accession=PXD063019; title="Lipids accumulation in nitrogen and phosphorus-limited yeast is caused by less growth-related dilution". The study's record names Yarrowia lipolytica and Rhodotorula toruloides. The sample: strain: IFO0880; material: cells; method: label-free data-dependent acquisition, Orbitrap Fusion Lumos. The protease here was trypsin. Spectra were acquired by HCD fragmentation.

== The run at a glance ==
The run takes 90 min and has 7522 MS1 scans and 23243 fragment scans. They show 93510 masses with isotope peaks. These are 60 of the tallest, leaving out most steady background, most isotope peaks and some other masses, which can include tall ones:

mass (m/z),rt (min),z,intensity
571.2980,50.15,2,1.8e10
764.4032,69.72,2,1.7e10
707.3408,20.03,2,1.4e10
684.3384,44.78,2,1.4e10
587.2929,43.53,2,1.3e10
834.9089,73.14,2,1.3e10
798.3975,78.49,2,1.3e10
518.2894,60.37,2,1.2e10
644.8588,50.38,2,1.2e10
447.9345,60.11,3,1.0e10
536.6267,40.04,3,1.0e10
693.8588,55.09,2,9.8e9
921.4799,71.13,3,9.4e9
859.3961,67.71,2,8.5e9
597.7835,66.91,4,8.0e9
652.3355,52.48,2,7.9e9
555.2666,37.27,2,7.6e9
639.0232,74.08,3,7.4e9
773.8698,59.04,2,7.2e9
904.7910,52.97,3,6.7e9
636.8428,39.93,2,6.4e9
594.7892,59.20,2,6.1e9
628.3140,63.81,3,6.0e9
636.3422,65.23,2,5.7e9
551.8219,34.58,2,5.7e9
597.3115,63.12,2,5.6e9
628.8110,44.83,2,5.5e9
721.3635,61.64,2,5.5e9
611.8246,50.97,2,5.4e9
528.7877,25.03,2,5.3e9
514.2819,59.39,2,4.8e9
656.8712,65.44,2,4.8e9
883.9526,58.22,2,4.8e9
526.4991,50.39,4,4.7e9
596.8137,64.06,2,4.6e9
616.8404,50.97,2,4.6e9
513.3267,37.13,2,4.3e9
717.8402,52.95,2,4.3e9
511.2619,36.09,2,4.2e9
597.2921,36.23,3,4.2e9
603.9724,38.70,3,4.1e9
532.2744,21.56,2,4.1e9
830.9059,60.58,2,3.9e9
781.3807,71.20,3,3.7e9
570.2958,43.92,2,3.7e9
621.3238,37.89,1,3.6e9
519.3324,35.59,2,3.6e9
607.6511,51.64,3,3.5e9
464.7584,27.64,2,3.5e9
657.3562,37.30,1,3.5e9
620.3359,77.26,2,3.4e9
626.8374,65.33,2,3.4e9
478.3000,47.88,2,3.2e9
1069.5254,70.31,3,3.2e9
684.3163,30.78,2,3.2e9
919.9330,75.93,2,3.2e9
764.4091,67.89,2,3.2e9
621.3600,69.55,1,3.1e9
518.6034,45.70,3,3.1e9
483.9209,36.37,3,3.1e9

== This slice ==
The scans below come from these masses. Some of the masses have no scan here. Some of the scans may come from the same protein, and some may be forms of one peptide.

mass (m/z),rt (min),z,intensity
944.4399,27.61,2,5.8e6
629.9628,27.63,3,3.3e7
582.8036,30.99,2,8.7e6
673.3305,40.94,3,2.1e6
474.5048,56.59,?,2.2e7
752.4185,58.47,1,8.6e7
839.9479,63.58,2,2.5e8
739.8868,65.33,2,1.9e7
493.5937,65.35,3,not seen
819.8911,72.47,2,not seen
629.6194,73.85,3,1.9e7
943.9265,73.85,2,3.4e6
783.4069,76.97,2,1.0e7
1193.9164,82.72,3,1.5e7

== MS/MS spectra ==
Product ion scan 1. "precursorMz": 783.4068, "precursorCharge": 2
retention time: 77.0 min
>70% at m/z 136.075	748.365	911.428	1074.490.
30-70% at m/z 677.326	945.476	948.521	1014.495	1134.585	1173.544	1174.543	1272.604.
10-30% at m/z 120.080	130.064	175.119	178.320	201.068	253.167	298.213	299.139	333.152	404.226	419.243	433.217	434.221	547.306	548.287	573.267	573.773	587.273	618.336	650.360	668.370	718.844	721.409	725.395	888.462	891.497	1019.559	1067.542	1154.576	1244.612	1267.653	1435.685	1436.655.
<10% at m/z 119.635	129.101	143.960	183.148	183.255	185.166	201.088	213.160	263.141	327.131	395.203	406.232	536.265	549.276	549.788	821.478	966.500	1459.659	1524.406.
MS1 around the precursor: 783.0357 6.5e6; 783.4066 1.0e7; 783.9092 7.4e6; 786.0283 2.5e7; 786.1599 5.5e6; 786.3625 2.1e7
Rank 1: FAGGVDAGGLAAALGRY - secure
Peak assignments:
* 136.075 = Imm-Y
* 1134.585 = y12
* 948.521 = y10
* 1019.559 = y11
* 891.497 = y9
* 120.080 = Imm-F
* 650.360 = y6
* 333.152 = b4
* 395.203 = y3

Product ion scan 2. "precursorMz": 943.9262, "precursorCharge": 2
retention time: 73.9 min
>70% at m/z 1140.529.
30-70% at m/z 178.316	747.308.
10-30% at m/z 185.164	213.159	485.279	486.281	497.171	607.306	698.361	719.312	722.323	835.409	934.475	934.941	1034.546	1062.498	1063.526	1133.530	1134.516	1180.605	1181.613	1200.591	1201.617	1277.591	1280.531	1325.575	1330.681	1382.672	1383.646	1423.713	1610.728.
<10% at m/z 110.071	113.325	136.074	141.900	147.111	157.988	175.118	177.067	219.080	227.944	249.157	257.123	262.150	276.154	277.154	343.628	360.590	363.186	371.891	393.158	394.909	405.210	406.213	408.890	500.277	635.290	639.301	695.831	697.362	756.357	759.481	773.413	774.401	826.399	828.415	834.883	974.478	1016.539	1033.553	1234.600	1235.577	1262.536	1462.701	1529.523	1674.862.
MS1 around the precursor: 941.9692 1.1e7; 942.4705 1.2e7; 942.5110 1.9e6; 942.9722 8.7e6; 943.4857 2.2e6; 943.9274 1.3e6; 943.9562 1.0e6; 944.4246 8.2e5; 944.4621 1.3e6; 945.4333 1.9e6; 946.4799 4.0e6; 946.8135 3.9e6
Rank 1: SMYDLHPMFSAPFSEK - secure
Peak assignments:
* 1140.529 = y10
* 747.308 = b6
* 607.306 = y5
* 1277.591 = y11
* 719.312 = a6
* 1280.531 = b11
* 497.171 = b4
* 1262.536 = b11-H2O
* 639.301 = y11^2
* 219.080 = b2
* 695.831 = y12^2
* 136.074 = Imm-Y
* 363.186 = y3
* 834.883 = y14^2
* 276.154 = y2
* 147.111 = y1
* 110.071 = Imm-H

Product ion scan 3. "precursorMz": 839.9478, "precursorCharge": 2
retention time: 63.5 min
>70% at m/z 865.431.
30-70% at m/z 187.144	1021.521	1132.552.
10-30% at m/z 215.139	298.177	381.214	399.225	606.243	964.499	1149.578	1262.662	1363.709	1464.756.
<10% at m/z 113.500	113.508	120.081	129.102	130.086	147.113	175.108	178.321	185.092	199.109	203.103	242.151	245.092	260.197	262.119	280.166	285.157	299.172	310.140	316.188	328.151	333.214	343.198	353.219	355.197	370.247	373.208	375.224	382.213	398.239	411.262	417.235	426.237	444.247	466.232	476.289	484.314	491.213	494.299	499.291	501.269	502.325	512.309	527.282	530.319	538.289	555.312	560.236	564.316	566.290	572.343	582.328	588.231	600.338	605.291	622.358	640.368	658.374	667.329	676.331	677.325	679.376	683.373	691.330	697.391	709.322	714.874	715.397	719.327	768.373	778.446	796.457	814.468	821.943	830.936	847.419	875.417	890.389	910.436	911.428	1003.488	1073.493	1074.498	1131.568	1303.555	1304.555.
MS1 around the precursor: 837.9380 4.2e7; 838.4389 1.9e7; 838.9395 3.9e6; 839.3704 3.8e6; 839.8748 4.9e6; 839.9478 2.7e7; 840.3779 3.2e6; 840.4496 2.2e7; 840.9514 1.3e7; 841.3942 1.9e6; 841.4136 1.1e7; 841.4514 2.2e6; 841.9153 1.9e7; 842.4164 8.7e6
Rank 1: TITTLQGVPTEYDLK - secure
Peak assignments:
* 865.431 = y7
* 1021.521 = y9
* 1132.552 = y10-NH3
* 187.144 = a2
* 1149.578 = y10
* 215.139 = b2
* 399.225 = b4-H2O
* 1262.662 = y11
* 298.177 = b3-H2O
* 606.243 = int. PTEYD
* 1464.756 = y13
* 1363.709 = y12
* 964.499 = y8
* 512.309 = b5-H2O
* 538.289 = y4
* 316.188 = b3
* 185.092 = int. TT-H2O
* 1131.568 = y10-H2O
* 375.224 = y3
* 847.419 = y7-H2O
* 260.197 = y2
* 719.327 = int. PTEYDL
* 417.235 = b4
* 667.329 = y5
* 203.103 = int. TT
* 242.151 = int. LQ
* 796.457 = b8-H2O
* 530.319 = b5
* 444.247 = int. TTLQ
* 328.151 = int. PTE
* 697.391 = b7-H2O
* 147.113 = y1
* 715.397 = b7
* 830.936 = precursor-H2O^2
* 640.368 = b6-H2O
* 310.140 = int. PTE-H2O
* 130.086 = y1-NH3
* 502.325 = a5
* 768.373 = y6
* 343.198 = int. TLQ
* 566.290 = y10-H2O^2
* 285.157 = int. QGV
* 299.172 = int. LQG
* 814.468 = b8
* 355.197 = int. GVPT
* 175.108 = int. TT-CO
* 398.239 = int. LQGV
* 658.374 = b6
* 129.102 = y1-H2O
* 491.213 = int. PTEY
* 199.109 = int. PT

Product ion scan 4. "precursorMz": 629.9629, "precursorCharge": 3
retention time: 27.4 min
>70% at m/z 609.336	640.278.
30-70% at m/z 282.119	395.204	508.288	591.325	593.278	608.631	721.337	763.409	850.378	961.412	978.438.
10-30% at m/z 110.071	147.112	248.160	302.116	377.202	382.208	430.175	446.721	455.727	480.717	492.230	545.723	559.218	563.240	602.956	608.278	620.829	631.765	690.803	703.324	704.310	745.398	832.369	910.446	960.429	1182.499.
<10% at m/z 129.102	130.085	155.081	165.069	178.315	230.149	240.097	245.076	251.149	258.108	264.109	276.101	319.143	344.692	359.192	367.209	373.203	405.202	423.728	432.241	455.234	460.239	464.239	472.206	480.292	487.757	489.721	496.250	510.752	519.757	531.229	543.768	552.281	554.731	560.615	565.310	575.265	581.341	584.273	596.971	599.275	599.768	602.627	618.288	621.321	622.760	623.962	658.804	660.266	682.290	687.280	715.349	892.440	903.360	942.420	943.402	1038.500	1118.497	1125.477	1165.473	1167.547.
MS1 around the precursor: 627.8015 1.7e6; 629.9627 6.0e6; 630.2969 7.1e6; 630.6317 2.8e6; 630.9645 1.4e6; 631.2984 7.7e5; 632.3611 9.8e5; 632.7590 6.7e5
Rank 1: SGHLLTPGM[Oxidation]QEQTDETK - secure
Peak assignments:
* 609.336 = b6
* 640.278 = y11^2
* 850.378 = y7
* 721.337 = y6
* 508.288 = b5
* 978.438 = y8
* 763.409 = b8
* 593.278 = y5
* 395.204 = b4
* 282.119 = b3
* 591.325 = b6-H2O
* 961.412 = y8-NH3
* 608.631 = precursor-CH4SO^3
* 248.160 = y2
* 608.278 = y11-CH4SO^2
* 631.765 = y11-NH3^2
* 704.310 = y6-NH3
* 910.446 = b9
* 455.727 = b9^2
* 492.230 = y4
* 446.721 = b9-H2O^2
* 832.369 = y7-H2O
* 430.175 = int. PGM[Oxidation]Q
* 147.112 = y1
* 302.116 = int. PGM[Oxidation]
* 382.208 = b8^2
* 563.240 = y9^2
* 377.202 = y3
* 703.324 = y6-H2O
* 480.717 = y8-H2O^2
* 110.071 = Imm-H
* 690.803 = y12^2
* 1182.499 = y10
* 559.218 = int. PGM[Oxidation]QE
* 960.429 = y8-H2O
* 745.398 = b8-H2O
* 575.265 = y5-H2O
* 359.192 = y3-H2O
* 581.341 = a6
* 480.292 = a5
* 623.962 = precursor-H2O^3
* 373.203 = b8-H2O^2
* 129.102 = y1-H2O
* 584.273 = b11^2
* 367.209 = a4
* 1165.473 = y10-NH3
* 682.290 = y12-NH3^2
* 258.108 = int. QE
* 130.085 = y1-NH3
* 1118.497 = y10-CH4SO
* 554.731 = y9-NH3^2
* 510.752 = b10-H2O^2
* 687.280 = int. PGM[Oxidation]QEQ
* 1167.547 = b11
* 155.081 = int. PG
* 251.149 = int. HL
* 1125.477 = y9
* 240.097 = int. QE-H2O
* 230.149 = y2-H2O
* 658.804 = y12-CH4SO^2
* 489.721 = y8^2
* 344.692 = b7-H2O^2
* 519.757 = b10^2
* 892.440 = b9-H2O
* 264.109 = b3-H2O
* 1038.500 = b10
* 276.101 = int. M[Oxidation]Q
* 245.076 = int. DE

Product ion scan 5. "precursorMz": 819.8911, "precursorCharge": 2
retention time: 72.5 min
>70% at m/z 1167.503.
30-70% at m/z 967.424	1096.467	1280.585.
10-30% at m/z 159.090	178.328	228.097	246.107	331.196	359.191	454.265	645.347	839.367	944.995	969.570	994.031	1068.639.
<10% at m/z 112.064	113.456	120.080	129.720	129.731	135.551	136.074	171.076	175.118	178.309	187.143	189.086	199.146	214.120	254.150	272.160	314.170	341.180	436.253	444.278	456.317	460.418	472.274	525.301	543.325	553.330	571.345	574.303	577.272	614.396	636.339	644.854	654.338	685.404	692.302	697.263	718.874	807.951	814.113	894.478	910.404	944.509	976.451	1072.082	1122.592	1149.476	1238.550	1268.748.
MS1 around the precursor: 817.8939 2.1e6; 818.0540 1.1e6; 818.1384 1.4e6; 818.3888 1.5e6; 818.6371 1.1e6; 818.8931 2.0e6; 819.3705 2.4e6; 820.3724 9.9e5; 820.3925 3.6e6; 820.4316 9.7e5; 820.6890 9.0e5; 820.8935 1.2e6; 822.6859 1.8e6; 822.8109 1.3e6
Rank 1: STGLIAEGAFDTWDR - secure
Peak assignments:
* 1167.503 = y10
* 967.424 = y8
* 1096.467 = y9
* 1280.585 = y11
* 359.191 = b4
* 331.196 = a4
* 228.097 = b3-H2O
* 839.367 = y6
* 246.107 = b3
* 454.265 = b5-H2O
* 159.090 = Imm-W
* 444.278 = a5
* 577.272 = y4
* 910.404 = y7
* 692.302 = y5
* 341.180 = b4-H2O
* 175.118 = y1
* 254.150 = int. TGL-H2O
* 472.274 = b5
* 525.301 = b6-H2O
* 120.080 = Imm-F
* 272.160 = int. TGL
* 314.170 = int. IAE
* 189.086 = b2
* 171.076 = b2-H2O
* 654.338 = b7-H2O

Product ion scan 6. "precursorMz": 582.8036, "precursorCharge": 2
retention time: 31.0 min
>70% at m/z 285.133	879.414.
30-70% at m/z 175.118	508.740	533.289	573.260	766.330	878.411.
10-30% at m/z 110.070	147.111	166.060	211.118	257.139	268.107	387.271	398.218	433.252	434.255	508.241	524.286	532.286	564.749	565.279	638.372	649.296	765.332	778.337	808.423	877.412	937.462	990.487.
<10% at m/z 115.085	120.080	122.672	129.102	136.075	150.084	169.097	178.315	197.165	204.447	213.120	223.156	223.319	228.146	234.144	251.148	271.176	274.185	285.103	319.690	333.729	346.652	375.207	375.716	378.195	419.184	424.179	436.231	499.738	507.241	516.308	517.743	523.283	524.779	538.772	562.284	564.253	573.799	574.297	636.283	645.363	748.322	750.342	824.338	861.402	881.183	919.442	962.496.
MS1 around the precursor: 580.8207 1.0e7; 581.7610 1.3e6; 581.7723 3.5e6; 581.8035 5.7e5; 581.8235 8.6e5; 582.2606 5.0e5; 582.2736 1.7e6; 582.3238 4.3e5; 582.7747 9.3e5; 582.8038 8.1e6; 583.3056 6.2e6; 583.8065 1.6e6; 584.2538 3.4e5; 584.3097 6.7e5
Rank 1: AREYEEVLR - secure
Peak assignments:
* 175.118 = y1
* 778.337 = b6
* 937.462 = y7
* 990.487 = b8
* 877.412 = b7
* 387.271 = y3
* 211.118 = b2-NH3
* 808.423 = y6
* 649.296 = b5
* 574.297 = precursor-NH3^2
* 962.496 = a8
* 645.363 = y5
* 271.176 = y2-NH3
* 516.308 = y4
* 538.772 = y8-NH3^2
* 919.442 = y7-H2O
* 750.342 = a6
* 573.799 = precursor-H2O^2
* 228.146 = b2
* 136.075 = Imm-Y
Another precursor seems to contribute: FHIEEEGSSK (2+, m/z 581.77): y1 147.111, y2 234.144, b2 285.133, y4 378.195, b3 398.218, y5 507.241, y6 636.283, y7 765.332, y8 878.411

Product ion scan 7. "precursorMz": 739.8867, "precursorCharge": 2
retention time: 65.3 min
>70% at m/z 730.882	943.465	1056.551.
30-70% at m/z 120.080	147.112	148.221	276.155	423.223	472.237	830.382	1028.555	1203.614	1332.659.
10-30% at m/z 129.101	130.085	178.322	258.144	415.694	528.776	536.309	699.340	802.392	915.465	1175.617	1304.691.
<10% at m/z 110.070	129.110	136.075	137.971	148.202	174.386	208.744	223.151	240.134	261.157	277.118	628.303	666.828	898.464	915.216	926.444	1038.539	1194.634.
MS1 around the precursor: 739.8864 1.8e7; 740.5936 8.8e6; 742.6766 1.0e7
Rank 1: QRDEVAMLIFEK - secure
Peak assignments:
* 1056.551 = b9
* 943.465 = b8
* 730.882 = precursor-H2O^2
* 423.223 = y3
* 830.382 = b7
* 1332.659 = b11
* 147.112 = y1
* 472.237 = b8^2
* 1203.614 = b10
* 1028.555 = a9
* 120.080 = Imm-F
* 276.155 = y2
* 699.340 = b6
* 258.144 = y2-H2O
* 915.465 = a8
* 129.101 = y1-H2O
* 415.694 = b7^2
* 1175.617 = a10
* 536.309 = y4
* 130.085 = y1-NH3
* 528.776 = b9^2
* 628.303 = b5
* 1038.539 = b9-H2O
* 926.444 = b8-NH3
* 277.118 = int. FE
* 666.828 = b11^2

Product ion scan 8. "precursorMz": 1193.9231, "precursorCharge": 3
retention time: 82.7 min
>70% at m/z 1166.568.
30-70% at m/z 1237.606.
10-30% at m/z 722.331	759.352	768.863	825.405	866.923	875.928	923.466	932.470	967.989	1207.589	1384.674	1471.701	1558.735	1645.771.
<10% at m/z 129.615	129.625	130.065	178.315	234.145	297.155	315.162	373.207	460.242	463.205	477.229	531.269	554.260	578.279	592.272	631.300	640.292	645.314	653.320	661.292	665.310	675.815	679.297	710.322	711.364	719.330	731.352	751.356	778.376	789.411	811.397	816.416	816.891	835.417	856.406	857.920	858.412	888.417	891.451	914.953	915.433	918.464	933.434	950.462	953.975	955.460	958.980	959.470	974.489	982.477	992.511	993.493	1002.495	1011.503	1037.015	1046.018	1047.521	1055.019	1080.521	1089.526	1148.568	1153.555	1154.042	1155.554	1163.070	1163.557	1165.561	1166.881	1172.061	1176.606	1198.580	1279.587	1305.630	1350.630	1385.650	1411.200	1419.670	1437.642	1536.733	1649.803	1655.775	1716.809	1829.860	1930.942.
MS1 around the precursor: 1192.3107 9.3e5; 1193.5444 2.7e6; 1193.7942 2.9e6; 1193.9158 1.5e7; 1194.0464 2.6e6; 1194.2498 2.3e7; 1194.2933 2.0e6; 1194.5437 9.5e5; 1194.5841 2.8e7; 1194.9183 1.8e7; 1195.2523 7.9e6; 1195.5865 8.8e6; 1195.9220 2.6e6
Rank 1: NNPHPAQPPPDNASVLTLASSSFAPSFIGSTGGESK - probable
Peak assignments:
* 1166.568 = y12
* 1237.606 = y13
* 967.989 = b19^2
* 759.352 = b7
* 722.331 = y8
* 1384.674 = y14
* 923.466 = b18-H2O^2
* 866.923 = b17-H2O^2
* 875.928 = b17^2
* 1471.701 = y15
* 1207.589 = b24^2
* 1645.771 = y17
* 1558.735 = y16
* 768.863 = b15^2
* 825.405 = b16^2
* 932.470 = b18^2
* 1011.503 = b20^2
* 1716.809 = y18
* 959.470 = b19-NH3^2
* 835.417 = y9
* 1163.070 = b23-H2O^2
* 1002.495 = b20-H2O^2
* 958.980 = b19-H2O^2
* 1089.526 = b22-H2O^2
* 719.330 = b14^2
* 1305.630 = y27-NH3^2
* 1046.018 = b21-H2O^2
* 982.477 = y10
* 710.322 = b14-H2O^2
* 578.279 = y6
* 1536.733 = b15
* 1172.061 = b23^2
* 675.815 = b13^2
* 1198.580 = b24-H2O^2
* 477.229 = y5
* 1411.200 = y29^2
* 1148.568 = y12-H2O
* 1649.803 = b16
* 1350.630 = b13
* 665.310 = y7
* 592.272 = int. PPPDNA
* 816.891 = b16-NH3^2
* 463.205 = b4
* 531.269 = int. PHPAQ
* 856.406 = b8
* 1437.642 = b14
* 234.145 = y2
* 1930.942 = y20
* 640.292 = b12^2
* 373.207 = int. TLAS
* 1279.587 = b12
* 1163.557 = b23-NH3^2
* 631.300 = b6
* 297.155 = int. PAQ
* 1055.019 = b21^2

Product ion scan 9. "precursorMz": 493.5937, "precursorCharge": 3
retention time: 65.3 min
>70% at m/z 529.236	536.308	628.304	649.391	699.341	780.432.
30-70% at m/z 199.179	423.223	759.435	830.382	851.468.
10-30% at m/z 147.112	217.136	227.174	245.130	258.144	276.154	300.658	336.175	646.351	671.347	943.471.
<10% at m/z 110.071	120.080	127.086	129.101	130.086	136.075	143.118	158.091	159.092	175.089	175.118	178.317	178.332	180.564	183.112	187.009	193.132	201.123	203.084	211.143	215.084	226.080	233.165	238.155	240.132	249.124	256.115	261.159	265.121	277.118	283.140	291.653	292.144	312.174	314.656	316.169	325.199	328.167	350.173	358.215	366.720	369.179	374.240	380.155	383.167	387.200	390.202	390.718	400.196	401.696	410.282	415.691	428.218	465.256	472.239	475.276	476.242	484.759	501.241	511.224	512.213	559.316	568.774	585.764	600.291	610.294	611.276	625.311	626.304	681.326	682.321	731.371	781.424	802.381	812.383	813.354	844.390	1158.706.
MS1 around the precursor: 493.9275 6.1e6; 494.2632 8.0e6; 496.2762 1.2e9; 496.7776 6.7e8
Same neutral mass as scan 7, at another charge and at about the same time. Shared peaks include scan 7's b7, b7^2, b8, b8^2, y1, y2, y3 and y4.
Rank 1: QRDEVAMLIFEK - secure
Peak assignments:
* 699.341 = b6
* 649.391 = y5
* 529.236 = b4
* 628.304 = b5
* 536.308 = y4
* 780.432 = y6
* 423.223 = y3
* 830.382 = b7
* 851.468 = y7
* 199.179 = int. LI-CO
* 227.174 = int. LI
* 276.154 = y2
* 258.144 = y2-H2O
* 943.471 = b8
* 147.112 = y1
* 671.347 = a6
* 217.136 = int. ML-CO
* 245.130 = int. ML
* 265.121 = b4^2
* 129.101 = y1-H2O
* 175.089 = int. AM-CO
* 350.173 = b6^2
* 512.213 = b4-NH3
* 501.241 = a4
* 390.202 = int. IFE
* 277.118 = int. FE
* 203.084 = int. AM
* 261.159 = int. IF
* 358.215 = int. MLI
* 120.080 = Imm-F
* 802.381 = a7
* 314.656 = b5^2
* 611.276 = b5-NH3
* 682.321 = b6-NH3
* 681.326 = b6-H2O
* 325.199 = y5^2
* 813.354 = b7-NH3
* 390.718 = y6^2
* 400.196 = b3
* 130.086 = y1-NH3
* 316.169 = int. AML
* 233.165 = int. IF-CO
* 511.224 = b4-H2O
* 610.294 = b5-H2O
* 249.124 = int. FE-CO
* 472.239 = b8^2
* 415.691 = b7^2
* 383.167 = b3-NH3
* 256.115 = b4-H2O^2

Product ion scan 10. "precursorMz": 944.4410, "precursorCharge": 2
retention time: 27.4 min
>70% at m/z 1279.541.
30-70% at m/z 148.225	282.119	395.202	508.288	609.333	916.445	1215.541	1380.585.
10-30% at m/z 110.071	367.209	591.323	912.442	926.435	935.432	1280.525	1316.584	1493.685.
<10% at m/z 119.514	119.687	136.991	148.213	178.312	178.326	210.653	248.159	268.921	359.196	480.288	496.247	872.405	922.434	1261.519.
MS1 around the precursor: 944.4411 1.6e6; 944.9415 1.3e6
Same neutral mass as scan 4, in a different charge state and at about the same time. The peaks in common include scan 4's b3, b4, b5, b6 and y2.
Rank 1: SGHLLTPGM[Oxidation]QEQTDETK - probable
Peak assignments:
* 1279.541 = y11
* 1380.585 = y12
* 395.202 = b4
* 282.119 = b3
* 508.288 = b5
* 609.333 = b6
* 1215.541 = y11-CH4SO
* 912.442 = precursor-CH4SO^2
* 591.323 = b6-H2O
* 1493.685 = y13
* 935.432 = precursor-H2O^2
* 1316.584 = y12-CH4SO
* 367.209 = a4
* 110.071 = Imm-H
* 480.288 = a5
* 248.159 = y2
* 872.405 = y15^2
* 359.196 = y3-H2O
* 1261.519 = y11-H2O

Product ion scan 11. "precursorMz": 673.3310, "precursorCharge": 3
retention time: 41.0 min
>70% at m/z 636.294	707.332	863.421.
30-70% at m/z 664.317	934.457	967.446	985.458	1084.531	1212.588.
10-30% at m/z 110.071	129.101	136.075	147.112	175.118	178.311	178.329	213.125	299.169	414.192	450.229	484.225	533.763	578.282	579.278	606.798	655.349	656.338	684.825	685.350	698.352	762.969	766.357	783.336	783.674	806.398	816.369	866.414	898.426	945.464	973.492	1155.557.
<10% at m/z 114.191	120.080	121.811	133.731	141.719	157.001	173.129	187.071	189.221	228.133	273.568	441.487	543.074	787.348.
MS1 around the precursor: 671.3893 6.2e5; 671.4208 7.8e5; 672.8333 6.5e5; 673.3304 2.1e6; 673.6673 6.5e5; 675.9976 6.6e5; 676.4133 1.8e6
Rank 1: SRPLEDEASVAGVAGESTSR - secure
Peak assignments:
* 636.294 = y6
* 707.332 = y7
* 863.421 = y9
* 934.457 = y10
* 967.446 = b9-H2O
* 985.458 = b9
* 1212.588 = b12
* 1084.531 = b10
* 484.225 = b9-H2O^2
* 806.398 = y8
* 606.798 = b12^2
* 579.278 = y5
* 533.763 = b10-H2O^2
* 175.118 = y1
* 1155.557 = b11
* 656.338 = b13^2
* 898.426 = b8
* 450.229 = y4
* 578.282 = b11^2
* 698.352 = b6
* 414.192 = b7^2
* 299.169 = int. AGVA
* 228.133 = int. VAG
* 187.071 = int. GE

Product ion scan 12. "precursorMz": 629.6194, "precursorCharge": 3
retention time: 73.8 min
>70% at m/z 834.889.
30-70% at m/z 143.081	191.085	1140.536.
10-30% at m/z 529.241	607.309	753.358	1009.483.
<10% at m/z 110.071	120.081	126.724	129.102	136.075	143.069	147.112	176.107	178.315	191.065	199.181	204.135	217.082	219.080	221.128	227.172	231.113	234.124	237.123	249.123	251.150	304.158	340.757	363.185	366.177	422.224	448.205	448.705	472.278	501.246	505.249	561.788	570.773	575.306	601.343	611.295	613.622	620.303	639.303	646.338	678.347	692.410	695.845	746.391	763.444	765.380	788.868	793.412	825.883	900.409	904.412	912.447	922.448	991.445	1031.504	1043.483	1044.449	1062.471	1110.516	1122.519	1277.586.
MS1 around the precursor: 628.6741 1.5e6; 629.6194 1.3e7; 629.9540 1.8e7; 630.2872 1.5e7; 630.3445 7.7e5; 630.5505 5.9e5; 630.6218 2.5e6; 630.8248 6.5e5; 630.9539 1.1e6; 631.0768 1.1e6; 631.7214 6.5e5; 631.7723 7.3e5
Same neutral mass as scan 2, in a different charge state and at about the same time. Shared peaks include scan 2's b2, y1, y3, y5, y10, y11^2, y12^2 and y14^2.
Rank 1: SMYDLHPMFSAPFSEK - secure
Peak assignments:
* 834.889 = y14^2
* 1140.536 = y10
* 191.085 = a2
* 529.241 = int. YDLH
* 753.358 = y13^2
* 607.309 = y5
* 695.845 = y12^2
* 639.303 = y11^2
* 219.080 = b2
* 110.071 = Imm-H
* 136.075 = Imm-Y
* 900.409 = y15^2
* 120.081 = Imm-F
* 570.773 = y10^2
* 912.447 = y8
* 251.150 = int. LH
* 825.883 = y14-H2O^2
* 765.380 = y7
* 1043.483 = y9
* 304.158 = y5^2
* 678.347 = y6
* 366.177 = int. DLH
* 363.185 = y3
* 129.102 = y1-H2O
* 147.112 = y1
* 1122.519 = y10-H2O
* 217.082 = int. SE

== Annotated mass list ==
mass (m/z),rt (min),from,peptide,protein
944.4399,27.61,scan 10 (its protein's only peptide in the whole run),SGHLLTPGM[Oxidation]QEQTDETK,a variant or close relative of Ribosome biogenesis protein RLP24 (A0A061APT7) (rests on one peptide)
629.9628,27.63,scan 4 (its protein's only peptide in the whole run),SGHLLTPGM[Oxidation]QEQTDETK,a variant or close relative of Ribosome biogenesis protein RLP24 (A0A061APT7) (rests on one peptide)
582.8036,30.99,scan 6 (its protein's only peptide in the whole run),AREYEEVLR,Glycosyltransferase 2 (A0A0K3CQA2) (rests on one peptide)
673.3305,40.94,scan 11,SRPLEDEASVAGVAGESTSR,Proteophosphoglycan ppg4 (A0A2T0AEJ5)
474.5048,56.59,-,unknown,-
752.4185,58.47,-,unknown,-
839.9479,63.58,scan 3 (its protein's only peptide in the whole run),TITTLQGVPTEYDLK,Rab escort protein (A0A511K8C8) (rests on one peptide)
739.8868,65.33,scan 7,QRDEVAMLIFEK,BY PROTMAP: gi|472587509|gb|EMS25005.1| cohesin complex subunit SA-1/2 [Rhodosporidium toruloides NP11] gi|647398558|emb|CDR42575.1| RHTO0S07e01508g1_1 [Rhodosporidium toruloides] (A0A0K3CDJ1)
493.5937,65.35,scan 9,QRDEVAMLIFEK,BY PROTMAP: gi|472587509|gb|EMS25005.1| cohesin complex subunit SA-1/2 [Rhodosporidium toruloides NP11] gi|647398558|emb|CDR42575.1| RHTO0S07e01508g1_1 [Rhodosporidium toruloides] (A0A0K3CDJ1)
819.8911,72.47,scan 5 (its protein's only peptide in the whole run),STGLIAEGAFDTWDR,Uncharacterized protein (A0A0K3CLR5) (rests on one peptide)
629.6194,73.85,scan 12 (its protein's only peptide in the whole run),SMYDLHPMFSAPFSEK,FGENESH: predicted gene_17.98 protein (A0A0K3CP42) (rests on one peptide)
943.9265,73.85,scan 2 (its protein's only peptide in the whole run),SMYDLHPMFSAPFSEK,FGENESH: predicted gene_17.98 protein (A0A0K3CP42) (rests on one peptide)
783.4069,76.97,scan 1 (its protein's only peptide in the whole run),FAGGVDAGGLAAALGRY,RHTO0S24e01222g1_1 (A0A061BQ75) (rests on one peptide)
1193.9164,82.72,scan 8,NNPHPAQPPPDNASVLTLASSSFAPSFIGSTGGESK,Proteophosphoglycan ppg4 (A0A2T0AEJ5)

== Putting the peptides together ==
- Scans 8 and 11: 2 peptides of Proteophosphoglycan ppg4 (AAT19DRAFT_13451, A0A2T0AEJ5). These scans cover residues 299-334 and 426-445 of its 543 residues.